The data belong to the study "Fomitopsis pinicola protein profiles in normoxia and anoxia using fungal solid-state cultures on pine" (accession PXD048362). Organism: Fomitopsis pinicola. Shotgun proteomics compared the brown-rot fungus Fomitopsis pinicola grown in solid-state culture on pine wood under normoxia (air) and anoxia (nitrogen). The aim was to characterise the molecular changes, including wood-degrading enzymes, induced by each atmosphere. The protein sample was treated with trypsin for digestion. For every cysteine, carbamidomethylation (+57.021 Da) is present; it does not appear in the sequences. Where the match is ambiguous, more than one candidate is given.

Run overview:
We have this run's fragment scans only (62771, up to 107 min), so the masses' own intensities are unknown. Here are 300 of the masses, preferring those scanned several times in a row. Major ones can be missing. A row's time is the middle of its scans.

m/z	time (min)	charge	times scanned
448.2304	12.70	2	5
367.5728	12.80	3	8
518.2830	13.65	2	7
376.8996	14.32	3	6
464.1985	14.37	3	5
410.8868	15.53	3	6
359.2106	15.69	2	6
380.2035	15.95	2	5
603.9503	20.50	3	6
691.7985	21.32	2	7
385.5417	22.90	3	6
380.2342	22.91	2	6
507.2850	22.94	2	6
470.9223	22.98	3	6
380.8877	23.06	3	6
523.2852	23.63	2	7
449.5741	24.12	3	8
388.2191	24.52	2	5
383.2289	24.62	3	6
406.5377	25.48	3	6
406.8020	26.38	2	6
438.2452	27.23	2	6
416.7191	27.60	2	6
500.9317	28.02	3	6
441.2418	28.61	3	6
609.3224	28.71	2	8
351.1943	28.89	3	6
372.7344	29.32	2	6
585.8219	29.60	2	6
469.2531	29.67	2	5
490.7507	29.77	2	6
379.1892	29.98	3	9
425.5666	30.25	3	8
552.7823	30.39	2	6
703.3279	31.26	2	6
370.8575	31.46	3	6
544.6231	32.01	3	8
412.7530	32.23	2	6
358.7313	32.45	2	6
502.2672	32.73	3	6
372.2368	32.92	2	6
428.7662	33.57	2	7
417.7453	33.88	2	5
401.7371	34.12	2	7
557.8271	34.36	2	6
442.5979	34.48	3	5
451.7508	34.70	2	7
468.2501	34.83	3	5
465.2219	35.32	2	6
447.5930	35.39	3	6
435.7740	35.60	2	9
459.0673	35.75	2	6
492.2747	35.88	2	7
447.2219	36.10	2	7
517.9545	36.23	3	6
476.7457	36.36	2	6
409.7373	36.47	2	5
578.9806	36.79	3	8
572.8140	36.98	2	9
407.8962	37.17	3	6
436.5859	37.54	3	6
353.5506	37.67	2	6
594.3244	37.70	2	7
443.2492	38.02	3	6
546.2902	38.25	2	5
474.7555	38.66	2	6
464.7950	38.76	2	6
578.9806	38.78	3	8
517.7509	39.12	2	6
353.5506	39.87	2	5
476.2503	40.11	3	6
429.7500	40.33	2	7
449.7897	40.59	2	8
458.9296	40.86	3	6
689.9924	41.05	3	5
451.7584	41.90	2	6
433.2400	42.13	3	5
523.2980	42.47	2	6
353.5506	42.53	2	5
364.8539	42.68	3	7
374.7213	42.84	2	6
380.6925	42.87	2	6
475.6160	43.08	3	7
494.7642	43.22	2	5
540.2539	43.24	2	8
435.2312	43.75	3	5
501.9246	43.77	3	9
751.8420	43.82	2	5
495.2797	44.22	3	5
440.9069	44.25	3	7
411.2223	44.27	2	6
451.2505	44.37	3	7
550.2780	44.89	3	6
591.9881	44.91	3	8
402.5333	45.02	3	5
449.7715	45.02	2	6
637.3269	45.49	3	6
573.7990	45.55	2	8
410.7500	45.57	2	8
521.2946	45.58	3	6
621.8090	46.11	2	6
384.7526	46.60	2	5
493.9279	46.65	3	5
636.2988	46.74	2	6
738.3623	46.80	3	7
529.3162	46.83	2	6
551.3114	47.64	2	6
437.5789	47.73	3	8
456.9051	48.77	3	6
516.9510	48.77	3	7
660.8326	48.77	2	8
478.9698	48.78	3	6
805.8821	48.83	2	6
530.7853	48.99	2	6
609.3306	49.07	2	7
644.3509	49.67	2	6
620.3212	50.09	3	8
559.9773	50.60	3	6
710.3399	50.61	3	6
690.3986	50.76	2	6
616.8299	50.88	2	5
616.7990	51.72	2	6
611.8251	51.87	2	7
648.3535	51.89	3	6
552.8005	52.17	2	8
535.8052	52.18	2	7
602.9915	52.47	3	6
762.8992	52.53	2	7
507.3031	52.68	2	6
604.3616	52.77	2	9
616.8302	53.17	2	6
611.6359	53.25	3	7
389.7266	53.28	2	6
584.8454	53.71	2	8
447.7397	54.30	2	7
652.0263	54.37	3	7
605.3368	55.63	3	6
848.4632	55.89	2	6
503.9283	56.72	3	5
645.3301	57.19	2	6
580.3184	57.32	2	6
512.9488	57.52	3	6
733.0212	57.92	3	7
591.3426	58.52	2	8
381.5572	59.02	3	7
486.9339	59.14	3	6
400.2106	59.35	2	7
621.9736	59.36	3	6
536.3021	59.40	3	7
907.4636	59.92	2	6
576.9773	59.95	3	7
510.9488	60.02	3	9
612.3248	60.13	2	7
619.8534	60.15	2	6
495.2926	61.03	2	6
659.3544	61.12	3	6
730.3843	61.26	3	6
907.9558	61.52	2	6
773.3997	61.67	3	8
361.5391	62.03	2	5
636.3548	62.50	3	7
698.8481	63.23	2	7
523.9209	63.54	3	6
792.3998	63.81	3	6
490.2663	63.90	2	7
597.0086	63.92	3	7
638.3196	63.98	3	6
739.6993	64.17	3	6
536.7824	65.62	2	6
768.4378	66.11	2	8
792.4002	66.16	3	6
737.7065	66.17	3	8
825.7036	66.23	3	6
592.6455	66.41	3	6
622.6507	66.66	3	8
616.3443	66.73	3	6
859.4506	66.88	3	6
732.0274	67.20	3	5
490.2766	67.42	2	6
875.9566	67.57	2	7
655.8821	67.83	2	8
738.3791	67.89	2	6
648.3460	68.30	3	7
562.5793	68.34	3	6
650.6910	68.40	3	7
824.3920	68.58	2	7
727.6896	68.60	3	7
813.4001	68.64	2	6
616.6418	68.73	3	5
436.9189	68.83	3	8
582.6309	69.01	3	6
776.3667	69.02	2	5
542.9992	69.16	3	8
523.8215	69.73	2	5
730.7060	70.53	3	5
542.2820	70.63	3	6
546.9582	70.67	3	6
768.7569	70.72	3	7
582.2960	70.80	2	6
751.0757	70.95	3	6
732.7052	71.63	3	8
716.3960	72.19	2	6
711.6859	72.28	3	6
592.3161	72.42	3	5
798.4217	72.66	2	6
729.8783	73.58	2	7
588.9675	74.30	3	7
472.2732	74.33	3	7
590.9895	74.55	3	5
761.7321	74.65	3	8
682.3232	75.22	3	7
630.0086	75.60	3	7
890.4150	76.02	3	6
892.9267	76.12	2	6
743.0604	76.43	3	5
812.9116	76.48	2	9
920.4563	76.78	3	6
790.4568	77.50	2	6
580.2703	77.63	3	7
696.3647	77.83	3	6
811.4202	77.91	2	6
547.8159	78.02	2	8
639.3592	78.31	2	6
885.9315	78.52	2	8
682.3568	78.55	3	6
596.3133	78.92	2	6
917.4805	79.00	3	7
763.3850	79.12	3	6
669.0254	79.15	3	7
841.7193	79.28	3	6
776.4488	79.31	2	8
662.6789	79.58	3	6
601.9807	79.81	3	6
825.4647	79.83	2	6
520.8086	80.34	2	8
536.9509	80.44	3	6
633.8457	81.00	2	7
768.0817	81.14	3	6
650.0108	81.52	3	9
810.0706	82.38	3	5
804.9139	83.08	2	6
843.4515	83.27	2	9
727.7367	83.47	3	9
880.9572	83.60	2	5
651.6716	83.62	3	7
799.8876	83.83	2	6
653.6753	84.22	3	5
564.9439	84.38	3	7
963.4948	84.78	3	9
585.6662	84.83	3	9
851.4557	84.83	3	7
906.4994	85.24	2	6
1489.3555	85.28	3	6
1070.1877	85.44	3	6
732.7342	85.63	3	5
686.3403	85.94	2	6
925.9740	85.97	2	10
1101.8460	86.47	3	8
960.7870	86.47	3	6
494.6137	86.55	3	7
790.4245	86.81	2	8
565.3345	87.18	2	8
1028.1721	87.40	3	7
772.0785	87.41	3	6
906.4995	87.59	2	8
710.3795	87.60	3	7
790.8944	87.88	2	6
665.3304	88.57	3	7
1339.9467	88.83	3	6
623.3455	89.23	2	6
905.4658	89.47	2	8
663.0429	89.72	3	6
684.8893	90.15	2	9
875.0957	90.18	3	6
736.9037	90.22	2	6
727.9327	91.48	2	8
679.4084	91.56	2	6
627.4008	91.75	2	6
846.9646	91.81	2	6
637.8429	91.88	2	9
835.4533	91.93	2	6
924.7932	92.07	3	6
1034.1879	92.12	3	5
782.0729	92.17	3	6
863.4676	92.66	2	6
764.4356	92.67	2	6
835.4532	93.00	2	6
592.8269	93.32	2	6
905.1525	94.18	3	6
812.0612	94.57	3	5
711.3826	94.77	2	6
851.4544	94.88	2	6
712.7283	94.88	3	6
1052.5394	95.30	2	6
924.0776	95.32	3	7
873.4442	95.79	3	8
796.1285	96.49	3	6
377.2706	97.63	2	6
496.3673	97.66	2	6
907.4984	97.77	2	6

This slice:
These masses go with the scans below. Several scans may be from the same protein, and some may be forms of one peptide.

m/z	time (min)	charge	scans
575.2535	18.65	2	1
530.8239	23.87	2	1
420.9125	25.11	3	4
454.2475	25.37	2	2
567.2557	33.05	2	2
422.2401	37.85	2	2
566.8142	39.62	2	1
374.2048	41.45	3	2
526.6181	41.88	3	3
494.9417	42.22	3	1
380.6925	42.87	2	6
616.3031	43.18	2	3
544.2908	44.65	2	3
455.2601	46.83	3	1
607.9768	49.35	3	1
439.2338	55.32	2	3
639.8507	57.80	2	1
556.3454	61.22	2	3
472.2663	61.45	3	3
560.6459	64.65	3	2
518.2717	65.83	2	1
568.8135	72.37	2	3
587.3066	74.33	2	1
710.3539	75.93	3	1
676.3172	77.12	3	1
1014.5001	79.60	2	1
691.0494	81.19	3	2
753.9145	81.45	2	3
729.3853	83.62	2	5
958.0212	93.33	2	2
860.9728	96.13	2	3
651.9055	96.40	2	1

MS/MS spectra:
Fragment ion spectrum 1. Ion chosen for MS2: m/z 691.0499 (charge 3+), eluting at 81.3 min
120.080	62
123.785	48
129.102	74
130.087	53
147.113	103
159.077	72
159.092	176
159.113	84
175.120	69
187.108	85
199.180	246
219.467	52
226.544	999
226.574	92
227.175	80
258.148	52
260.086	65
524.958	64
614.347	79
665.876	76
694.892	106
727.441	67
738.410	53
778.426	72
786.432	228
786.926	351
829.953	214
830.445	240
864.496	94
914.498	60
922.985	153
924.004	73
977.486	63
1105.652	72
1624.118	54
Top candidate: LIWSPSGPSYTPLEVLRR (90%)
Source protein: Uncharacterized protein (FOMPIDRAFT_1156848, S8FTQ8, Fomitopsis schrenkii)
Annotated peaks:
120.080	62 [none]
123.785	48 [none]
129.102	74 [none]
130.087	53 [none]
147.113	103 [none]
159.077	72 [none]
159.092	176 [immonium W]
159.113	84 [none]
175.120	69 [y1]
187.108	85 [none]
199.180	246 [a2]
219.467	52 [none]
226.544	999 [none]
226.574	92 [none]
227.175	80 [b2]
258.148	52 [none]
260.086	65 [none]
524.958	64 [none]
614.347	79 [none]
665.876	76 [y11++]
694.892	106 [none]
727.441	67 [none]
738.410	53 [none]
778.426	72 [none]
786.432	228 [y14++]
786.926	351 [none]
829.953	214 [y15++]
830.445	240 [none]
864.496	94 [none]
914.498	60 [none]
922.985	153 [y16++]
924.004	73 [none]
977.486	63 [none]
1105.652	72 [none]
1624.118	54 [none]

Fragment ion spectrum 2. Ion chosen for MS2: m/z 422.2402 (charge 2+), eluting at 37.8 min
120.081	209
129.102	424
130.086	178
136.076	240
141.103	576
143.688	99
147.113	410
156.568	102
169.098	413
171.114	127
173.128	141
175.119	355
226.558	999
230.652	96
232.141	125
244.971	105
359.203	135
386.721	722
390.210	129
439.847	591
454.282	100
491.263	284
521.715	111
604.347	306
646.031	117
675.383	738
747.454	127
Top candidate: unknown

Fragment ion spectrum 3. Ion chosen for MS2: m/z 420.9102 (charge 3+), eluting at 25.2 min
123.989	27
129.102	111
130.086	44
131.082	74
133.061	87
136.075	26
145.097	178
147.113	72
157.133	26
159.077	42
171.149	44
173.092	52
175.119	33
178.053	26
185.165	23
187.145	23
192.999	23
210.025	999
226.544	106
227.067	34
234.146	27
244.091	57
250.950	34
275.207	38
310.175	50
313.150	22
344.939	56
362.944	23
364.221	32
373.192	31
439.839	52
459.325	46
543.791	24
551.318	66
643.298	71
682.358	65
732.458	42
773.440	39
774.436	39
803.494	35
Top candidate: DQLTASSVAIKK (90%)
Source protein: Mitogen-activated protein kinase (FOMPIDRAFT_1147439, S8FCM8, Fomitopsis schrenkii)
Annotated peaks:
123.989	27 [none]
129.102	111 [y1-H2O]
130.086	44 [y1-NH3]
131.082	74 [none]
133.061	87 [none]
136.075	26 [none]
145.097	178 [none]
147.113	72 [y1]
157.133	26 [none]
159.077	42 [none]
171.149	44 [none]
173.092	52 [none]
175.119	33 [none]
178.053	26 [none]
185.165	23 [none]
187.145	23 [none]
192.999	23 [none]
210.025	999 [none]
226.544	106 [none]
227.067	34 [b2-NH3]
234.146	27 [none]
244.091	57 [b2]
250.950	34 [none]
275.207	38 [y2]
310.175	50 [none]
313.150	22 [none]
344.939	56 [none]
362.944	23 [none]
364.221	32 [none]
373.192	31 [none]
439.839	52 [none]
459.325	46 [y4]
543.791	24 [none]
551.318	66 [none]
643.298	71 [none]
682.358	65 [none]
732.458	42 [y7]
773.440	39 [none]
774.436	39 [none]
803.494	35 [y8]

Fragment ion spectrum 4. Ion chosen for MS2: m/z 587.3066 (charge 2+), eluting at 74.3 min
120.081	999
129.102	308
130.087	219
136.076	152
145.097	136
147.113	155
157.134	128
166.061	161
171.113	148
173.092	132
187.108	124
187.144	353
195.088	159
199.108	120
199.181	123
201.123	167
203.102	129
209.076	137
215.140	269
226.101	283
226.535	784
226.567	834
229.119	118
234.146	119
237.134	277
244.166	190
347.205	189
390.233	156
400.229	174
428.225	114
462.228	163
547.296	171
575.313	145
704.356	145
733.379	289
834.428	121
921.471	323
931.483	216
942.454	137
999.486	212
Top candidate: ELPTWFPGAR (99%)
Source protein: Uncharacterized protein (FOMPIDRAFT_1156848, S8FTQ8, Fomitopsis schrenkii)
Annotated peaks:
120.081	999 [immonium F]
129.102	308 [none]
130.087	219 [none]
136.076	152 [none]
145.097	136 [none]
147.113	155 [none]
157.134	128 [none]
166.061	161 [none]
171.113	148 [none]
173.092	132 [none]
187.108	124 [none]
187.144	353 [none]
195.088	159 [none]
199.108	120 [none]
199.181	123 [none]
201.123	167 [none]
203.102	129 [none]
209.076	137 [none]
215.140	269 [a2]
226.101	283 [none]
226.535	784 [none]
226.567	834 [none]
229.119	118 [none]
234.146	119 [none]
237.134	277 [none]
244.166	190 [none]
347.205	189 [none]
390.233	156 [none]
400.229	174 [y4]
428.225	114 [none]
462.228	163 [none]
547.296	171 [y5]
575.313	145 [none]
704.356	145 [none]
733.379	289 [y6]
834.428	121 [y7]
921.471	323 [none]
931.483	216 [y8]
942.454	137 [none]
999.486	212 [b9]

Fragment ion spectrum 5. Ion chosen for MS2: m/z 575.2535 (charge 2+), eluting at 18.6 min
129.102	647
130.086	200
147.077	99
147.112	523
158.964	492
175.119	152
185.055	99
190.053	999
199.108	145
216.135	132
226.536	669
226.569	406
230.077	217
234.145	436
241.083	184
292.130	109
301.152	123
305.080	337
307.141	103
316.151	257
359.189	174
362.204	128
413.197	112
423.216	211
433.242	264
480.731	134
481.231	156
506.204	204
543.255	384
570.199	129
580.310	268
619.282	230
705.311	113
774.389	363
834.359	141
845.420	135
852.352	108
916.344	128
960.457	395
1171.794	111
Top candidate: [Acetyl]-M[Oxidation]DAGHFAQSK (99%)
Source protein: Uncharacterized protein (FOMPIDRAFT_1156848, S8FTQ8, Fomitopsis schrenkii)
Annotated peaks:
129.102	647 [y1-H2O]
130.086	200 [y1-NH3]
147.077	99 [none]
147.112	523 [y1]
158.964	492 [none]
175.119	152 [none]
185.055	99 [none]
190.053	999 [b1]
199.108	145 [none]
216.135	132 [y2-H2O]
226.536	669 [none]
226.569	406 [none]
230.077	217 [none]
234.145	436 [y2]
241.083	184 [b2-CH4SO]
292.130	109 [none]
301.152	123 [none]
305.080	337 [b2]
307.141	103 [none]
316.151	257 [none]
359.189	174 [y6++]
362.204	128 [y3]
413.197	112 [int. AGHF]
423.216	211 [y8++]
433.242	264 [y4]
480.731	134 [y9++]
481.231	156 [y9++ isotope]
506.204	204 [none]
543.255	384 [p-CH4SO++]
570.199	129 [b5]
580.310	268 [y5]
619.282	230 [none]
705.311	113 [none]
774.389	363 [y7]
834.359	141 [none]
845.420	135 [y8]
852.352	108 [none]
916.344	128 [none]
960.457	395 [y9]
1171.794	111 [none]

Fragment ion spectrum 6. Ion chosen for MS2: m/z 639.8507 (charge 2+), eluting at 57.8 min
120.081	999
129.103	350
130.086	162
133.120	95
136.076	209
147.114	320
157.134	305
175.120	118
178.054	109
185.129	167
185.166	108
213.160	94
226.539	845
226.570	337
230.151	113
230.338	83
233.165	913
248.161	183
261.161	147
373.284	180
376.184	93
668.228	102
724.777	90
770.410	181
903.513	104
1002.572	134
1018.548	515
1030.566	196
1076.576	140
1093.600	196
Top candidate: FIDENSTVLLK (90%)
Source protein: Antiviral helicase (FOMPIDRAFT_1158982, S8EEM4, Fomitopsis schrenkii)
Annotated peaks:
120.081	999 [immonium F]
129.103	350 [y1-H2O]
130.086	162 [y1-NH3]
133.120	95 [none]
136.076	209 [none]
147.114	320 [y1]
157.134	305 [none]
175.120	118 [none]
178.054	109 [none]
185.129	167 [none]
185.166	108 [int. VL-CO]
213.160	94 [int. VL]
226.539	845 [none]
226.570	337 [none]
230.151	113 [none]
230.338	83 [none]
233.165	913 [a2]
248.161	183 [none]
261.161	147 [b2]
373.284	180 [y3]
376.184	93 [b3]
668.228	102 [none]
724.777	90 [none]
770.410	181 [none]
903.513	104 [y8]
1002.572	134 [none]
1018.548	515 [y9]
1030.566	196 [none]
1076.576	140 [none]
1093.600	196 [none]

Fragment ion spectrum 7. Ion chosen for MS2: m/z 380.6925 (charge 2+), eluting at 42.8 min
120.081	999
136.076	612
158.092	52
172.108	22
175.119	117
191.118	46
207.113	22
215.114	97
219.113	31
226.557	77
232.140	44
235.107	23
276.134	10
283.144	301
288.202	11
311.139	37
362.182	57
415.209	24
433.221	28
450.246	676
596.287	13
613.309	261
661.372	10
Top candidate: none found

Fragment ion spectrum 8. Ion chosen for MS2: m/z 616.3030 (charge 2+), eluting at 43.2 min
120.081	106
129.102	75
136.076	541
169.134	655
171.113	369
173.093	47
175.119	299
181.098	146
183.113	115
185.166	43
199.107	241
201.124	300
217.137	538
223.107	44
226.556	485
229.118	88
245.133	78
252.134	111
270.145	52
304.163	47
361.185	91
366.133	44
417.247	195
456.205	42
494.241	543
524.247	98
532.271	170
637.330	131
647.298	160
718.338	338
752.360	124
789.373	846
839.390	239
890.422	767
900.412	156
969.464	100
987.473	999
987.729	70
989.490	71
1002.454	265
Top candidate: LMPTAADDLER (99%)
Source protein: glutathione transferase (FOMPIDRAFT_58726, S8F5Q1, Fomitopsis schrenkii)
Annotated peaks:
120.081	106 [none]
129.102	75 [none]
136.076	541 [none]
169.134	655 [none]
171.113	369 [int. PT-CO]
173.093	47 [int. TA]
175.119	299 [y1]
181.098	146 [int. PT-H2O]
183.113	115 [none]
185.166	43 [none]
199.107	241 [int. PT]
201.124	300 [none]
217.137	538 [a2]
223.107	44 [none]
226.556	485 [none]
229.118	88 [none]
245.133	78 [b2]
252.134	111 [int. PTA-H2O]
270.145	52 [int. PTA]
304.163	47 [y2]
361.185	91 [none]
366.133	44 [none]
417.247	195 [y3]
456.205	42 [none]
494.241	543 [y9++]
524.247	98 [none]
532.271	170 [y4]
637.330	131 [none]
647.298	160 [y5]
718.338	338 [y6]
752.360	124 [none]
789.373	846 [y7]
839.390	239 [none]
890.422	767 [y8]
900.412	156 [none]
969.464	100 [y9-H2O]
987.473	999 [y9]
987.729	70 [none]
989.490	71 [none]
1002.454	265 [none]
Probable co-eluting peptide: EVYSDLYGER (2+), giving b2 229.118, y3 361.185, y4 524.247, y5 637.330, y6 752.360, y7 839.390, y8 1002.454

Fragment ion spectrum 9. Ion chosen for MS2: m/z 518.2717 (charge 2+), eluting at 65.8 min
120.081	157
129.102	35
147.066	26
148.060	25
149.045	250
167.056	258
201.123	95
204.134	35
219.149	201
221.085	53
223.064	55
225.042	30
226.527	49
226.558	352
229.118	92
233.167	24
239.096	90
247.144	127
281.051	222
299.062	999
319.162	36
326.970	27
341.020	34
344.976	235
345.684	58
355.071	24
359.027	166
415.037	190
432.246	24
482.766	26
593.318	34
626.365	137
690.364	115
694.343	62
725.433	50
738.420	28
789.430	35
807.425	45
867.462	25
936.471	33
Top candidate: VEIFDLDGK (90%)
Source protein: Uncharacterized protein (FOMPIDRAFT_1156848, S8FTQ8, Fomitopsis schrenkii)
Annotated peaks:
120.081	157 [immonium F]
129.102	35 [y1-H2O]
147.066	26 [none]
148.060	25 [none]
149.045	250 [none]
167.056	258 [none]
201.123	95 [a2]
204.134	35 [y2]
219.149	201 [none]
221.085	53 [none]
223.064	55 [none]
225.042	30 [none]
226.527	49 [none]
226.558	352 [none]
229.118	92 [b2]
233.167	24 [none]
239.096	90 [none]
247.144	127 [none]
281.051	222 [none]
299.062	999 [none]
319.162	36 [y3]
326.970	27 [none]
341.020	34 [none]
344.976	235 [none]
345.684	58 [none]
355.071	24 [none]
359.027	166 [none]
415.037	190 [none]
432.246	24 [y4]
482.766	26 [none]
593.318	34 [none]
626.365	137 [none]
690.364	115 [none]
694.343	62 [y6]
725.433	50 [none]
738.420	28 [none]
789.430	35 [none]
807.425	45 [y7]
867.462	25 [none]
936.471	33 [y8]

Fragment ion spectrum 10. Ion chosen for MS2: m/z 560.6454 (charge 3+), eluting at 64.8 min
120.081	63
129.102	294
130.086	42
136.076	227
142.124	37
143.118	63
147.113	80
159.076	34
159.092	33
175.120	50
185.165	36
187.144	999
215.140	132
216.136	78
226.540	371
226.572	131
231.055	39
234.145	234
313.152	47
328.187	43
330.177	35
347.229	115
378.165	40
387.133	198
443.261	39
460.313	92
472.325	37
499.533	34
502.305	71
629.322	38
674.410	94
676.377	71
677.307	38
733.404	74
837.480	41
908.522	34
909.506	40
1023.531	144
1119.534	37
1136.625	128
Top candidate: TLNSKLDAYDVLLSK (99%)
Source protein: glutathione transferase (FOMPIDRAFT_58726, S8F5Q1, Fomitopsis schrenkii)
Annotated peaks:
120.081	63 [none]
129.102	294 [y1-H2O]
130.086	42 [y1-NH3]
136.076	227 [immonium Y]
142.124	37 [none]
143.118	63 [none]
147.113	80 [y1]
159.076	34 [none]
159.092	33 [none]
175.120	50 [none]
185.165	36 [none]
187.144	999 [a2]
215.140	132 [b2]
216.136	78 [y2-H2O]
226.540	371 [none]
226.572	131 [none]
231.055	39 [none]
234.145	234 [y2]
313.152	47 [none]
328.187	43 [int. DVL]
330.177	35 [int. NSK]
347.229	115 [y3]
378.165	40 [int. YDV]
387.133	198 [none]
443.261	39 [int. LNSK]
460.313	92 [y4]
472.325	37 [none]
499.533	34 [none]
502.305	71 [none]
629.322	38 [none]
674.410	94 [y6]
676.377	71 [y12++]
677.307	38 [none]
733.404	74 [y13++]
837.480	41 [y7]
908.522	34 [y8]
909.506	40 [none]
1023.531	144 [y9]
1119.534	37 [none]
1136.625	128 [y10]

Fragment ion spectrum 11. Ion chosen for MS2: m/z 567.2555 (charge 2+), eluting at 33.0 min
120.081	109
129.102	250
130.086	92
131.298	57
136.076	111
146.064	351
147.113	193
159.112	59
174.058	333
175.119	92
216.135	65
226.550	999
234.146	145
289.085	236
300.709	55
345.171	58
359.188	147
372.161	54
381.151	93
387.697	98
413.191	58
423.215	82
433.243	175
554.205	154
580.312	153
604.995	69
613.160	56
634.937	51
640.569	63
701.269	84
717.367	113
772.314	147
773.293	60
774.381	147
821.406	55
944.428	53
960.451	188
Relative to scan 5, this peptide measures about 16.00 Da lighter. The peaks in common include that scan's y1, y2, y4, y5, y6++, y7, y8++ and y9. Shifted by that mass: scan 5's b1 to 174.058, b2 to 289.085, b5 to 554.205.
Top candidate: [Acetyl]-MDAGHFAQSK (99%)
Source protein: Uncharacterized protein (FOMPIDRAFT_1156848, S8FTQ8, Fomitopsis schrenkii)
Annotated peaks:
120.081	109 [immonium F]
129.102	250 [y1-H2O]
130.086	92 [y1-NH3]
131.298	57 [none]
136.076	111 [none]
146.064	351 [a1]
147.113	193 [y1]
159.112	59 [none]
174.058	333 [b1]
175.119	92 [none]
216.135	65 [y2-H2O]
226.550	999 [none]
234.146	145 [y2]
289.085	236 [b2]
300.709	55 [none]
345.171	58 [y3-NH3]
359.188	147 [y6++]
372.161	54 [none]
381.151	93 [int. DAGH]
387.697	98 [y7++]
413.191	58 [int. AGHF]
423.215	82 [y8++]
433.243	175 [y4]
554.205	154 [b5]
580.312	153 [y5]
604.995	69 [none]
613.160	56 [none]
634.937	51 [none]
640.569	63 [none]
701.269	84 [b6]
717.367	113 [y6]
772.314	147 [b7]
773.293	60 [none]
774.381	147 [y7]
821.406	55 [none]
944.428	53 [none]
960.451	188 [y9]

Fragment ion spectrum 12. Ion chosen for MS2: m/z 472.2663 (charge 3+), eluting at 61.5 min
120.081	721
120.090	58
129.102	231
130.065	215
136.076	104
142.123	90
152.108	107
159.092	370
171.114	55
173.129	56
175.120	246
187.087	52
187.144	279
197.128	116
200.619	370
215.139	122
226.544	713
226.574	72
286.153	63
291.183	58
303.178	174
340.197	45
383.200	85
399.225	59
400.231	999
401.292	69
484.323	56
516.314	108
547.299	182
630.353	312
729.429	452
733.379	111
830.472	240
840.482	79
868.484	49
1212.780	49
Against scan 4, this peptide measures about 241.18 Da heavier. The peaks in common include that scan's y4, y5 and y6.
Top candidate: IKELPTWFPGAR (99%)
Source protein: Uncharacterized protein (FOMPIDRAFT_1156848, S8FTQ8, Fomitopsis schrenkii)
Annotated peaks:
120.081	721 [immonium F]
120.090	58 [none]
129.102	231 [none]
130.065	215 [none]
136.076	104 [none]
142.123	90 [none]
152.108	107 [none]
159.092	370 [immonium W]
171.114	55 [none]
173.129	56 [none]
175.120	246 [y1]
187.087	52 [none]
187.144	279 [none]
197.128	116 [none]
200.619	370 [y4++]
215.139	122 [none]
226.544	713 [none]
226.574	72 [none]
286.153	63 [y3-NH3]
291.183	58 [b5++]
303.178	174 [y3]
340.197	45 [none]
383.200	85 [y4-NH3]
399.225	59 [none]
400.231	999 [y4]
401.292	69 [none]
484.323	56 [none]
516.314	108 [none]
547.299	182 [y5]
630.353	312 [none]
729.429	452 [none]
733.379	111 [y6]
830.472	240 [none]
840.482	79 [none]
868.484	49 [b7]
1212.780	49 [none]
Probable co-eluting peptide: LTVNDLIR (2+), giving b2 215.139, y4 516.314, y5 630.353, y6 729.429, y7 830.472

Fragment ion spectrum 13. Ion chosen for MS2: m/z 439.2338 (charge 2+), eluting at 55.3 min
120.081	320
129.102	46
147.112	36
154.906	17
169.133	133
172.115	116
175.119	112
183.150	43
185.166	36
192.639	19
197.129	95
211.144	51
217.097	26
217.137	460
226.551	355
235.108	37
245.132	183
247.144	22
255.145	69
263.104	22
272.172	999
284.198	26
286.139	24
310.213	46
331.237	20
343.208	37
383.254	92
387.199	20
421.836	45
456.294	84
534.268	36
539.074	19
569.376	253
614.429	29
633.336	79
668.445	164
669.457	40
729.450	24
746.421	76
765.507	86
Top candidate: MLVFDPR (99%)
Source protein: Mitogen-activated protein kinase (FOMPIDRAFT_1147439, S8FCM8, Fomitopsis schrenkii)
Annotated peaks:
120.081	320 [immonium F]
129.102	46 [none]
147.112	36 [none]
154.906	17 [none]
169.133	133 [none]
172.115	116 [none]
175.119	112 [y1]
183.150	43 [none]
185.166	36 [none]
192.639	19 [none]
197.129	95 [none]
211.144	51 [none]
217.097	26 [none]
217.137	460 [a2]
226.551	355 [none]
235.108	37 [int. FD-CO]
245.132	183 [b2]
247.144	22 [int. VF]
255.145	69 [y2-NH3]
263.104	22 [int. FD]
272.172	999 [y2]
284.198	26 [none]
286.139	24 [none]
310.213	46 [none]
331.237	20 [none]
343.208	37 [none]
383.254	92 [none]
387.199	20 [y3]
421.836	45 [none]
456.294	84 [none]
534.268	36 [y4]
539.074	19 [none]
569.376	253 [none]
614.429	29 [none]
633.336	79 [y5]
668.445	164 [none]
669.457	40 [none]
729.450	24 [none]
746.421	76 [y6]
765.507	86 [none]

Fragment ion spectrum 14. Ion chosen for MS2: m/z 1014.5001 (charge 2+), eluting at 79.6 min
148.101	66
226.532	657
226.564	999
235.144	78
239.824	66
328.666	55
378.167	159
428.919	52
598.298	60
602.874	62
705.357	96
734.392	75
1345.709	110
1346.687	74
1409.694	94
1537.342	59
Top candidate: YVDLQPVGM[Oxidation]GAFGLVCSAK (60%)
Source protein: Mitogen-activated protein kinase (FOMPIDRAFT_1147439, S8FCM8, Fomitopsis schrenkii), if the peptide is right
Annotated peaks:
148.101	66 [none]
226.532	657 [none]
226.564	999 [none]
235.144	78 [a2]
239.824	66 [none]
328.666	55 [none]
378.167	159 [b3]
428.919	52 [none]
598.298	60 [none]
602.874	62 [none]
705.357	96 [y14++]
734.392	75 [y7]
1345.709	110 [none]
1346.687	74 [none]
1409.694	94 [y14]
1537.342	59 [none]

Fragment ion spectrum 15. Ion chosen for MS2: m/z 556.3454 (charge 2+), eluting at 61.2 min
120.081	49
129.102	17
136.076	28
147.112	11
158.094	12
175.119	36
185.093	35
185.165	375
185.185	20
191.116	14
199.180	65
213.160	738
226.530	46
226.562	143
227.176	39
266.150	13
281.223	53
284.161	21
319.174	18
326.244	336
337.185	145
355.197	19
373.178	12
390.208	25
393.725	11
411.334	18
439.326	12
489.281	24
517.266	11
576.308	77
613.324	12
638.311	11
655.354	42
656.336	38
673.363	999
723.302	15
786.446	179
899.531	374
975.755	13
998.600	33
Top candidate: IVLLPSVASGR (99%)
Source protein: Uncharacterized protein (FOMPIDRAFT_1156848, S8FTQ8, Fomitopsis schrenkii)
Annotated peaks:
120.081	49 [none]
129.102	17 [none]
136.076	28 [none]
147.112	11 [none]
158.094	12 [y1-NH3]
175.119	36 [y1]
185.093	35 [int. PS]
185.165	375 [a2]
185.185	20 [none]
191.116	14 [none]
199.180	65 [int. LL-CO]
213.160	738 [b2]
226.530	46 [none]
226.562	143 [none]
227.176	39 [int. LL]
266.150	13 [int. PSV-H2O]
281.223	53 [none]
284.161	21 [int. PSV]
319.174	18 [y3]
326.244	336 [b3]
337.185	145 [y7++]
355.197	19 [int. PSVA]
373.178	12 [y4-NH3]
390.208	25 [y4]
393.725	11 [y8++]
411.334	18 [a4]
439.326	12 [b4]
489.281	24 [y5]
517.266	11 [none]
576.308	77 [y6]
613.324	12 [none]
638.311	11 [none]
655.354	42 [y7-H2O]
656.336	38 [y7-NH3]
673.363	999 [y7]
723.302	15 [none]
786.446	179 [y8]
899.531	374 [y9]
975.755	13 [none]
998.600	33 [y10]

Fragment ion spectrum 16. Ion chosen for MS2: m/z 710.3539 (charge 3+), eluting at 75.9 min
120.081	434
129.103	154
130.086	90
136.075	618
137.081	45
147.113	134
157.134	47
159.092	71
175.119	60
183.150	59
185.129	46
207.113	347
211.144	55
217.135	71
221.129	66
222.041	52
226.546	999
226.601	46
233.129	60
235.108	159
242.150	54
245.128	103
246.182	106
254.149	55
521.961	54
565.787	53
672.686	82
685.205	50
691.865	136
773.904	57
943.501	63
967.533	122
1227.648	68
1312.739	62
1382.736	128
Top candidate: AYFTTYPGVWHQGDFIVK (90%)
Source protein: Uncharacterized protein (FOMPIDRAFT_1156848, S8FTQ8, Fomitopsis schrenkii)
Annotated peaks:
120.081	434 [immonium F]
129.103	154 [y1-H2O]
130.086	90 [y1-NH3]
136.075	618 [immonium Y]
137.081	45 [immonium Y isotope]
147.113	134 [y1]
157.134	47 [none]
159.092	71 [immonium W]
175.119	60 [none]
183.150	59 [none]
185.129	46 [none]
207.113	347 [a2]
211.144	55 [none]
217.135	71 [none]
221.129	66 [none]
222.041	52 [none]
226.546	999 [none]
226.601	46 [none]
233.129	60 [none]
235.108	159 [b2]
242.150	54 [none]
245.128	103 [none]
246.182	106 [y2]
254.149	55 [int. PGV]
521.961	54 [none]
565.787	53 [none]
672.686	82 [none]
685.205	50 [none]
691.865	136 [y12++]
773.904	57 [none]
943.501	63 [y8]
967.533	122 [none]
1227.648	68 [none]
1312.739	62 [none]
1382.736	128 [y12]

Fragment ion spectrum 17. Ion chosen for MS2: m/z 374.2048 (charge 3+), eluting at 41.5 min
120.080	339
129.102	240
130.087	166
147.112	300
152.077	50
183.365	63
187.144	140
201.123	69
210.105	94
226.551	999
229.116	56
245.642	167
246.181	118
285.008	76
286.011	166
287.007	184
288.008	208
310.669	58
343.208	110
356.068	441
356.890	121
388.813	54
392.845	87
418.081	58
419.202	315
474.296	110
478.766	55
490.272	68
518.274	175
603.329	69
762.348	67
Top candidate: FRDVEDLVK (99%)
Source protein: Uncharacterized protein (FOMPIDRAFT_1156848, S8FTQ8, Fomitopsis schrenkii)
Annotated peaks:
120.080	339 [immonium F]
129.102	240 [y1-H2O]
130.087	166 [y1-NH3]
147.112	300 [y1]
152.077	50 [none]
183.365	63 [none]
187.144	140 [none]
201.123	69 [none]
210.105	94 [b3++]
226.551	999 [none]
229.116	56 [none]
245.642	167 [none]
246.181	118 [y2]
285.008	76 [none]
286.011	166 [none]
287.007	184 [none]
288.008	208 [none]
310.669	58 [none]
343.208	110 [none]
356.068	441 [none]
356.890	121 [none]
388.813	54 [none]
392.845	87 [none]
418.081	58 [none]
419.202	315 [b3]
474.296	110 [y4]
478.766	55 [none]
490.272	68 [none]
518.274	175 [b4]
603.329	69 [y5]
762.348	67 [b6]

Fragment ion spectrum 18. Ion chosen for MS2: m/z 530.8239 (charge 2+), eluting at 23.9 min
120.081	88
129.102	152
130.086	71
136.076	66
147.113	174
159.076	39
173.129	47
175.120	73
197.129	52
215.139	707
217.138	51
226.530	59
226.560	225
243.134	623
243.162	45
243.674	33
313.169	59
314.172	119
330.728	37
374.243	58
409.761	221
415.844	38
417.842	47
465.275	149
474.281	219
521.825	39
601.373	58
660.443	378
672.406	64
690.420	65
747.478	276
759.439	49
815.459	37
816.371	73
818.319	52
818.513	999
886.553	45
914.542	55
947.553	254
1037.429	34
Top candidate: none found

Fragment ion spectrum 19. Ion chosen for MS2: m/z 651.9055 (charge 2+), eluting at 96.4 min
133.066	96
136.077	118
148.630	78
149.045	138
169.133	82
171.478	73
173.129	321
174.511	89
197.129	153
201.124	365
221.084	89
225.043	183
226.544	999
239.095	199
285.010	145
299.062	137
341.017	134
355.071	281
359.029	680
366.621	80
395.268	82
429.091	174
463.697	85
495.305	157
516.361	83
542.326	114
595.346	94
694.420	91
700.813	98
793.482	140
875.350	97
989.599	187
Top candidate: SLLPVVVFTLSK (90%)
Source protein: Antiviral helicase (FOMPIDRAFT_1158982, S8EEM4, Fomitopsis schrenkii)
Annotated peaks:
133.066	96 [none]
136.077	118 [none]
148.630	78 [none]
149.045	138 [none]
169.133	82 [none]
171.478	73 [none]
173.129	321 [a2]
174.511	89 [none]
197.129	153 [none]
201.124	365 [b2]
221.084	89 [none]
225.043	183 [none]
226.544	999 [none]
239.095	199 [none]
285.010	145 [none]
299.062	137 [none]
341.017	134 [none]
355.071	281 [none]
359.029	680 [none]
366.621	80 [none]
395.268	82 [int. PVVV]
429.091	174 [none]
463.697	85 [none]
495.305	157 [y9++]
516.361	83 [none]
542.326	114 [none]
595.346	94 [y5]
694.420	91 [y6]
700.813	98 [none]
793.482	140 [y7]
875.350	97 [none]
989.599	187 [y9]

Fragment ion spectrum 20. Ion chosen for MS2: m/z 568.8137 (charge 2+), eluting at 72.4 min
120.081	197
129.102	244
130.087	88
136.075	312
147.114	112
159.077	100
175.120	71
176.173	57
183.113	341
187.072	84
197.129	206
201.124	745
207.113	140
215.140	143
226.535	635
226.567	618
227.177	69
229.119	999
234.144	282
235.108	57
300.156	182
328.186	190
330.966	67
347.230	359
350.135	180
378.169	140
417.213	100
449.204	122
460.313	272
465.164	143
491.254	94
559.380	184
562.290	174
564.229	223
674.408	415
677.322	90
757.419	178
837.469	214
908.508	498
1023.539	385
Relative to scan 10, the neutral mass is about 543.30 Da lighter. The peaks in common include scan 10's y1, y2, y3, y4, y6, y7, y8 and y9.
Top candidate: LDAYDVLLSK (99%)
Source protein: glutathione transferase (FOMPIDRAFT_58726, S8F5Q1, Fomitopsis schrenkii)
Annotated peaks:
120.081	197 [none]
129.102	244 [y1-H2O]
130.087	88 [y1-NH3]
136.075	312 [immonium Y]
147.114	112 [y1]
159.077	100 [int. DA-CO]
175.120	71 [none]
176.173	57 [none]
183.113	341 [none]
187.072	84 [int. DA]
197.129	206 [none]
201.124	745 [a2]
207.113	140 [int. AY-CO]
215.140	143 [none]
226.535	635 [none]
226.567	618 [none]
227.177	69 [int. LL]
229.119	999 [b2]
234.144	282 [y2]
235.108	57 [int. AY]
300.156	182 [b3]
328.186	190 [int. DVL]
330.966	67 [none]
347.230	359 [y3]
350.135	180 [int. DAY]
378.169	140 [int. YDV]
417.213	100 [none]
449.204	122 [int. AYDV]
460.313	272 [y4]
465.164	143 [int. DAYD]
491.254	94 [int. YDVL]
559.380	184 [y5]
562.290	174 [none]
564.229	223 [none]
674.408	415 [y6]
677.322	90 [b6]
757.419	178 [none]
837.469	214 [y7]
908.508	498 [y8]
1023.539	385 [y9]

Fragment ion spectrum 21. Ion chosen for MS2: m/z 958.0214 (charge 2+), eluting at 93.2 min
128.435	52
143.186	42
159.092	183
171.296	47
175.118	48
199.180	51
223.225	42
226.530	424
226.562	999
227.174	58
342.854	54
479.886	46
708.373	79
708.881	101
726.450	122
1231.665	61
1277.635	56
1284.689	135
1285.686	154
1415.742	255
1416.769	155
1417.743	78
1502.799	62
Against scan 1, the neutral mass is about 156.10 Da lighter. The peaks in common include that scan's b2 and y1. Shifted by that mass, divided by the ion's charge: that scan's y14++ to 708.373 (y13++ here).
Top candidate: LIWSPSGPSYTPLEVLR (90%)
Source protein: Uncharacterized protein (FOMPIDRAFT_1156848, S8FTQ8, Fomitopsis schrenkii)
Annotated peaks:
128.435	52 [none]
143.186	42 [none]
159.092	183 [immonium W]
171.296	47 [none]
175.118	48 [y1]
199.180	51 [a2]
223.225	42 [none]
226.530	424 [none]
226.562	999 [none]
227.174	58 [b2]
342.854	54 [none]
479.886	46 [none]
708.373	79 [y13++]
708.881	101 [y13++ isotope]
726.450	122 [y6]
1231.665	61 [y11]
1277.635	56 [none]
1284.689	135 [none]
1285.686	154 [none]
1415.742	255 [y13]
1416.769	155 [none]
1417.743	78 [none]
1502.799	62 [y14]

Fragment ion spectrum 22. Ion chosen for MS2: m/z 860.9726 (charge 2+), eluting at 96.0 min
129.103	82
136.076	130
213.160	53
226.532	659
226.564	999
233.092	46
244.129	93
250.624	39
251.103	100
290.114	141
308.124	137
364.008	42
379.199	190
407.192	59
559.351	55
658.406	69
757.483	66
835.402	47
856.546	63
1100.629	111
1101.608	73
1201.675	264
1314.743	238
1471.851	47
Top candidate: no peptide assigned

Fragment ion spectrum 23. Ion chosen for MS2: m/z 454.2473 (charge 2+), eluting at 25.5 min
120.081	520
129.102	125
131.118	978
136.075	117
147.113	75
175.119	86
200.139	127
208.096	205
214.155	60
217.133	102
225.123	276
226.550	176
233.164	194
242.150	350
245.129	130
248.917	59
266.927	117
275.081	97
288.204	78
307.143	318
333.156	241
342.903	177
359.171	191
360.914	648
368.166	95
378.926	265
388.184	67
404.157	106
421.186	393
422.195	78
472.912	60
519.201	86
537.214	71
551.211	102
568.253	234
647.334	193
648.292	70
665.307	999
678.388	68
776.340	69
Top candidate: FLSEVQGK (65%)
Source protein: Uncharacterized protein (FOMPIDRAFT_1156848, S8FTQ8, Fomitopsis schrenkii), if the peptide is right
Annotated peaks:
120.081	520 [immonium F]
129.102	125 [y1-H2O]
131.118	978 [none]
136.075	117 [none]
147.113	75 [y1]
175.119	86 [none]
200.139	127 [none]
208.096	205 [none]
214.155	60 [none]
217.133	102 [none]
225.123	276 [none]
226.550	176 [none]
233.164	194 [a2]
242.150	350 [none]
245.129	130 [none]
248.917	59 [none]
266.927	117 [none]
275.081	97 [none]
288.204	78 [none]
307.143	318 [none]
333.156	241 [none]
342.903	177 [none]
359.171	191 [none]
360.914	648 [none]
368.166	95 [none]
378.926	265 [none]
388.184	67 [none]
404.157	106 [none]
421.186	393 [none]
422.195	78 [none]
472.912	60 [none]
519.201	86 [none]
537.214	71 [none]
551.211	102 [none]
568.253	234 [none]
647.334	193 [y6]
648.292	70 [none]
665.307	999 [none]
678.388	68 [none]
776.340	69 [none]

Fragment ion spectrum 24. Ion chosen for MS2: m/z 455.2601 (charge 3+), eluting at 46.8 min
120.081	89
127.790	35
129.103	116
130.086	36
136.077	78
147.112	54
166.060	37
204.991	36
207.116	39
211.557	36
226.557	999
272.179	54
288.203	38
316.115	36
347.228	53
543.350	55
Top candidate: IM[Oxidation]KPFSTPVLSK (90%)
Source protein: Mitogen-activated protein kinase (FOMPIDRAFT_1147439, S8FCM8, Fomitopsis schrenkii)
Annotated peaks:
120.081	89 [immonium F]
127.790	35 [none]
129.103	116 [y1-H2O]
130.086	36 [y1-NH3]
136.077	78 [none]
147.112	54 [y1]
166.060	37 [none]
204.991	36 [none]
207.116	39 [none]
211.557	36 [none]
226.557	999 [none]
272.179	54 [y5++]
288.203	38 [none]
316.115	36 [none]
347.228	53 [y3]
543.350	55 [y5]

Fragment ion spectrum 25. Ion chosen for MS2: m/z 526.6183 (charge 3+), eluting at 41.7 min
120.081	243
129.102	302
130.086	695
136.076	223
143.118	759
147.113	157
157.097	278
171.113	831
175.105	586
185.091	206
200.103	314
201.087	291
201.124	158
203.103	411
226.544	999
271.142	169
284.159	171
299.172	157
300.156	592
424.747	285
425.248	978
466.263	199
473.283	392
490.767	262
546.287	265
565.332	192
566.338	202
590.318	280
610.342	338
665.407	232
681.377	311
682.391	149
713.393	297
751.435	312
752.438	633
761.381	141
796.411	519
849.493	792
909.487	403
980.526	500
Top candidate: VAEVAQALDAHGLQR (99%)
Source protein: Uncharacterized protein (FOMPIDRAFT_1156848, S8FTQ8, Fomitopsis schrenkii)
Annotated peaks:
120.081	243 [none]
129.102	302 [none]
130.086	695 [none]
136.076	223 [none]
143.118	759 [a2]
147.113	157 [none]
157.097	278 [none]
171.113	831 [b2]
175.105	586 [none]
185.091	206 [none]
200.103	314 [none]
201.087	291 [none]
201.124	158 [none]
203.103	411 [none]
226.544	999 [none]
271.142	169 [int. AQA]
284.159	171 [none]
299.172	157 [int. VAQ]
300.156	592 [b3]
424.747	285 [none]
425.248	978 [none]
466.263	199 [none]
473.283	392 [y4]
490.767	262 [y9++]
546.287	265 [y10-NH3++]
565.332	192 [none]
566.338	202 [none]
590.318	280 [y11++]
610.342	338 [y5]
665.407	232 [none]
681.377	311 [y6]
682.391	149 [none]
713.393	297 [none]
751.435	312 [none]
752.438	633 [none]
761.381	141 [none]
796.411	519 [y7]
849.493	792 [none]
909.487	403 [y8]
980.526	500 [y9]

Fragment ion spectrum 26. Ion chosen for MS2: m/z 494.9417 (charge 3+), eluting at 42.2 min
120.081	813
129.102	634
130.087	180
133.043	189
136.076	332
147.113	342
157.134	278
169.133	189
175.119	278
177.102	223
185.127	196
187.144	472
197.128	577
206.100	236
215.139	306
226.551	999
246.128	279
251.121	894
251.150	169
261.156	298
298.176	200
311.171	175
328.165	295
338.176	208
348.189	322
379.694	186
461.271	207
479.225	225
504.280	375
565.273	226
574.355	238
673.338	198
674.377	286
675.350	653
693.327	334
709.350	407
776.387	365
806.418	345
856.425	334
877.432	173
Top candidate: CIIHTAGGVLLNSK (90%)
Source protein: Uncharacterized protein (FOMPIDRAFT_1156848, S8FTQ8, Fomitopsis schrenkii)
Annotated peaks:
120.081	813 [none]
129.102	634 [y1-H2O]
130.087	180 [y1-NH3]
133.043	189 [a1]
136.076	332 [none]
147.113	342 [y1]
157.134	278 [none]
169.133	189 [none]
175.119	278 [none]
177.102	223 [none]
185.127	196 [none]
187.144	472 [none]
197.128	577 [none]
206.100	236 [none]
215.139	306 [none]
226.551	999 [none]
246.128	279 [a2]
251.121	894 [none]
251.150	169 [none]
261.156	298 [none]
298.176	200 [none]
311.171	175 [none]
328.165	295 [none]
338.176	208 [none]
348.189	322 [y3]
379.694	186 [none]
461.271	207 [y4]
479.225	225 [none]
504.280	375 [none]
565.273	226 [none]
574.355	238 [y5]
673.338	198 [none]
674.377	286 [none]
675.350	653 [none]
693.327	334 [none]
709.350	407 [none]
776.387	365 [none]
806.418	345 [none]
856.425	334 [none]
877.432	173 [none]

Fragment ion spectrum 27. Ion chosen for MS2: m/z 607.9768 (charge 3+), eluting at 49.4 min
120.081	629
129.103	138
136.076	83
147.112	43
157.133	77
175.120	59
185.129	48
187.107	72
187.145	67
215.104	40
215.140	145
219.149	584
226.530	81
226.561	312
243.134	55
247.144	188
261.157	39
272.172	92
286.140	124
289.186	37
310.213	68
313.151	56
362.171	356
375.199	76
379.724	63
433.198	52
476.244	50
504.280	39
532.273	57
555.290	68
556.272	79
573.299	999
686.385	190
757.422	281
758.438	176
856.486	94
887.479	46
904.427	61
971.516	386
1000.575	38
Top candidate: not identified

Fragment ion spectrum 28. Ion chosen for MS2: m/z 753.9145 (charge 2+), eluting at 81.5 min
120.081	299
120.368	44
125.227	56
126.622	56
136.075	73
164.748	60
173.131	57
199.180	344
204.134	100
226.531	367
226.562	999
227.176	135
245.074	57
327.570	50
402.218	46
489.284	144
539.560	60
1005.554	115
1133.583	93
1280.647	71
Top candidate: IIFSETEVVWVGK (90%)
Source protein: Uncharacterized protein (FOMPIDRAFT_1156848, S8FTQ8, Fomitopsis schrenkii)
Annotated peaks:
120.081	299 [immonium F]
120.368	44 [none]
125.227	56 [none]
126.622	56 [none]
136.075	73 [none]
164.748	60 [none]
173.131	57 [none]
199.180	344 [a2]
204.134	100 [y2]
226.531	367 [none]
226.562	999 [none]
227.176	135 [b2]
245.074	57 [none]
327.570	50 [none]
402.218	46 [none]
489.284	144 [y4]
539.560	60 [none]
1005.554	115 [none]
1133.583	93 [y10]
1280.647	71 [y11]

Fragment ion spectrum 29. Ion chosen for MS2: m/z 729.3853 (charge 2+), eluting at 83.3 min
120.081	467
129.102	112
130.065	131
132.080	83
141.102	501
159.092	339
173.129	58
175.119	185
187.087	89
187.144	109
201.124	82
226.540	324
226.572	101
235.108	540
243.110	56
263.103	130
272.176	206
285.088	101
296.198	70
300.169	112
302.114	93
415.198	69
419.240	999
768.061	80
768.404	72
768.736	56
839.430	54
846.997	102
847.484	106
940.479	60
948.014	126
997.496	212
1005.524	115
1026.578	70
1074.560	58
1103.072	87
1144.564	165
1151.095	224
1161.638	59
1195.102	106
Top candidate: LSIFGTSFEVTTR (99%)
Source protein: Mitogen-activated protein kinase (FOMPIDRAFT_1147439, S8FCM8, Fomitopsis schrenkii)
Annotated peaks:
120.081	467 [immonium F]
129.102	112 [none]
130.065	131 [none]
132.080	83 [none]
141.102	501 [none]
159.092	339 [none]
173.129	58 [a2]
175.119	185 [y1]
187.087	89 [none]
187.144	109 [none]
201.124	82 [b2]
226.540	324 [none]
226.572	101 [none]
235.108	540 [none]
243.110	56 [none]
263.103	130 [none]
272.176	206 [none]
285.088	101 [none]
296.198	70 [b3-H2O]
300.169	112 [none]
302.114	93 [none]
415.198	69 [none]
419.240	999 [none]
768.061	80 [none]
768.404	72 [none]
768.736	56 [none]
839.430	54 [y7]
846.997	102 [none]
847.484	106 [none]
940.479	60 [y8]
948.014	126 [none]
997.496	212 [y9]
1005.524	115 [none]
1026.578	70 [none]
1074.560	58 [none]
1103.072	87 [none]
1144.564	165 [y10]
1151.095	224 [none]
1161.638	59 [none]
1195.102	106 [none]

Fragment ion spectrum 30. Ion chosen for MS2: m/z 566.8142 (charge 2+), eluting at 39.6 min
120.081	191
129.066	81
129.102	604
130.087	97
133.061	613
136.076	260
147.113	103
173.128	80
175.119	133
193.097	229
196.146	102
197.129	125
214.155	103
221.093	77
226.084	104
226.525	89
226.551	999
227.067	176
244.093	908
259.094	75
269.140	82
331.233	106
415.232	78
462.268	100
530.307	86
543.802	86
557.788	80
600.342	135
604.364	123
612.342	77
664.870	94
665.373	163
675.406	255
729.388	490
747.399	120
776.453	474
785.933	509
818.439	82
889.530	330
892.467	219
Compared with scan 3, this peptide measures about 128.09 Da lighter. Recurring here: scan 3's b2 and y1. Shifted by that mass: that scan's y4 to 331.233 (y3 here), y7 to 604.364 (y6 here), y8 to 675.406 (y7 here).
Top candidate: DQLTASSVAIK (99%)
Source protein: Mitogen-activated protein kinase (FOMPIDRAFT_1147439, S8FCM8, Fomitopsis schrenkii)
Annotated peaks:
120.081	191 [none]
129.066	81 [none]
129.102	604 [y1-H2O]
130.087	97 [y1-NH3]
133.061	613 [none]
136.076	260 [none]
147.113	103 [y1]
173.128	80 [none]
175.119	133 [none]
193.097	229 [none]
196.146	102 [none]
197.129	125 [none]
214.155	103 [none]
221.093	77 [none]
226.084	104 [b2-H2O]
226.525	89 [none]
226.551	999 [none]
227.067	176 [b2-NH3]
244.093	908 [b2]
259.094	75 [none]
269.140	82 [none]
331.233	106 [y3]
415.232	78 [none]
462.268	100 [none]
530.307	86 [none]
543.802	86 [none]
557.788	80 [none]
600.342	135 [none]
604.364	123 [y6]
612.342	77 [none]
664.870	94 [none]
665.373	163 [none]
675.406	255 [y7]
729.388	490 [none]
747.399	120 [none]
776.453	474 [y8]
785.933	509 [none]
818.439	82 [none]
889.530	330 [y9]
892.467	219 [none]

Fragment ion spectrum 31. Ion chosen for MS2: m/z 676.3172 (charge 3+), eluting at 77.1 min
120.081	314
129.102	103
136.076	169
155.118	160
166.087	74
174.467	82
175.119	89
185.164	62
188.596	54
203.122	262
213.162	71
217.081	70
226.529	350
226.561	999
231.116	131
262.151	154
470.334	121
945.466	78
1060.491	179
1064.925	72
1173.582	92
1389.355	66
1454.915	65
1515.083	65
Top candidate: VMMYSEILDFHQVGDSR (90%)
Source protein: Mitogen-activated protein kinase (FOMPIDRAFT_1147439, S8FCM8, Fomitopsis schrenkii)
Annotated peaks:
120.081	314 [immonium F]
129.102	103 [none]
136.076	169 [immonium Y]
155.118	160 [none]
166.087	74 [none]
174.467	82 [none]
175.119	89 [y1]
185.164	62 [none]
188.596	54 [none]
203.122	262 [a2]
213.162	71 [none]
217.081	70 [none]
226.529	350 [none]
226.561	999 [none]
231.116	131 [b2]
262.151	154 [y2]
470.334	121 [none]
945.466	78 [y8]
1060.491	179 [y9]
1064.925	72 [none]
1173.582	92 [y10]
1389.355	66 [none]
1454.915	65 [none]
1515.083	65 [none]

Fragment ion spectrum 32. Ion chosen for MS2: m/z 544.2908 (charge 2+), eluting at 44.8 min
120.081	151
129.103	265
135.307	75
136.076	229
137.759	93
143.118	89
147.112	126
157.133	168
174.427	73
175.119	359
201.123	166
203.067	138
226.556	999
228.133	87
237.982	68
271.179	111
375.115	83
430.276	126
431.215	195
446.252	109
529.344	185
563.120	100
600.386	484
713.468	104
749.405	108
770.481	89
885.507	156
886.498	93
Top candidate: SDDGIAVIAAR (99%)
Source protein: Uncharacterized protein (FOMPIDRAFT_1156848, S8FTQ8, Fomitopsis schrenkii)
Annotated peaks:
120.081	151 [none]
129.103	265 [none]
135.307	75 [none]
136.076	229 [none]
137.759	93 [none]
143.118	89 [none]
147.112	126 [none]
157.133	168 [none]
174.427	73 [none]
175.119	359 [y1]
201.123	166 [none]
203.067	138 [b2]
226.556	999 [none]
228.133	87 [none]
237.982	68 [none]
271.179	111 [none]
375.115	83 [b4]
430.276	126 [y4]
431.215	195 [none]
446.252	109 [none]
529.344	185 [y5]
563.120	100 [none]
600.386	484 [y6]
713.468	104 [y7]
749.405	108 [none]
770.481	89 [y8]
885.507	156 [y9]
886.498	93 [none]

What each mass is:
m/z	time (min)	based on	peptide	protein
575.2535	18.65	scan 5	[Acetyl]-M[Oxidation]DAGHFAQSK	Uncharacterized protein (S8FTQ8)
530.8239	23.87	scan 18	unknown	-
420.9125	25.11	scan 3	DQLTASSVAIKK	Mitogen-activated protein kinase (S8FCM8)
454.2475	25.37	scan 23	FLSEVQGK (uncertain)	Uncharacterized protein (S8FTQ8), if the peptide is right
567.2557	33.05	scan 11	[Acetyl]-MDAGHFAQSK	Uncharacterized protein (S8FTQ8)
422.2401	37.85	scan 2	unknown	-
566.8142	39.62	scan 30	DQLTASSVAIK	Mitogen-activated protein kinase (S8FCM8)
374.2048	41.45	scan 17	FRDVEDLVK	Uncharacterized protein (S8FTQ8)
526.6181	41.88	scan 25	VAEVAQALDAHGLQR	Uncharacterized protein (S8FTQ8)
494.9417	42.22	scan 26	CIIHTAGGVLLNSK	Uncharacterized protein (S8FTQ8)
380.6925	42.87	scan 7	unknown	-
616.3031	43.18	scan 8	LMPTAADDLER	glutathione transferase (S8F5Q1)
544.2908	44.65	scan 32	SDDGIAVIAAR	Uncharacterized protein (S8FTQ8)
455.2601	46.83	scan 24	IM[Oxidation]KPFSTPVLSK	Mitogen-activated protein kinase (S8FCM8)
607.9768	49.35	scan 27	unknown	-
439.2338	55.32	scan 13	MLVFDPR	Mitogen-activated protein kinase (S8FCM8)
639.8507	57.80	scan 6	FIDENSTVLLK	Antiviral helicase (S8EEM4)
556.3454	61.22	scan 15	IVLLPSVASGR	Uncharacterized protein (S8FTQ8)
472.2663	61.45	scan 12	IKELPTWFPGAR	Uncharacterized protein (S8FTQ8)
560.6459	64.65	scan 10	TLNSKLDAYDVLLSK	glutathione transferase (S8F5Q1)
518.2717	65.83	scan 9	VEIFDLDGK	Uncharacterized protein (S8FTQ8)
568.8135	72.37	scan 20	LDAYDVLLSK	glutathione transferase (S8F5Q1)
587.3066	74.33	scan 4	ELPTWFPGAR	Uncharacterized protein (S8FTQ8)
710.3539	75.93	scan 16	AYFTTYPGVWHQGDFIVK	Uncharacterized protein (S8FTQ8)
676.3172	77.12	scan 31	VMMYSEILDFHQVGDSR	Mitogen-activated protein kinase (S8FCM8)
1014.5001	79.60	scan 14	YVDLQPVGM[Oxidation]GAFGLVCSAK (uncertain)	Mitogen-activated protein kinase (S8FCM8), if the peptide is right
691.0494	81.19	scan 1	LIWSPSGPSYTPLEVLRR	Uncharacterized protein (S8FTQ8)
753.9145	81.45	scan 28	IIFSETEVVWVGK	Uncharacterized protein (S8FTQ8)
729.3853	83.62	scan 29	LSIFGTSFEVTTR	Mitogen-activated protein kinase (S8FCM8)
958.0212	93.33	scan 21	LIWSPSGPSYTPLEVLR	Uncharacterized protein (S8FTQ8)
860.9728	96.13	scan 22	unknown	-
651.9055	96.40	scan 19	SLLPVVVFTLSK	Antiviral helicase (S8EEM4)

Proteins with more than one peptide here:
- Scans 1, 4, 5, 9, 11, 12, 15, 16, 17, 21, 25, 26, 28 and 32: 13 peptides of Uncharacterized protein (FOMPIDRAFT_1156848, S8FTQ8, Fomitopsis schrenkii). These scans cover residues 1-28, 79-90, 101-111, 193-205, 213-238, 291-304, 460-468, 504-521 and 662-670 of its 678 residues. Scan 23 may belong here too.
- Scans 3, 13, 24, 29, 30 and 31: 6 peptides of Mitogen-activated protein kinase (FOMPIDRAFT_1147439, S8FCM8, Fomitopsis schrenkii). These scans cover residues 6-18, 38-61, 278-284 and 330-346 of its 374 residues. Scan 14 may belong here too.
- Scans 6 and 19: 2 peptides of Antiviral helicase (FOMPIDRAFT_1158982, S8EEM4, Fomitopsis schrenkii). These scans cover residues 576-587 and 1061-1071 of its 1237 residues.
- Scans 8, 10 and 20: 3 peptides of glutathione transferase (FOMPIDRAFT_58726, S8F5Q1, Fomitopsis schrenkii). These scans cover residues 86-96 and 143-157 of its 216 residues.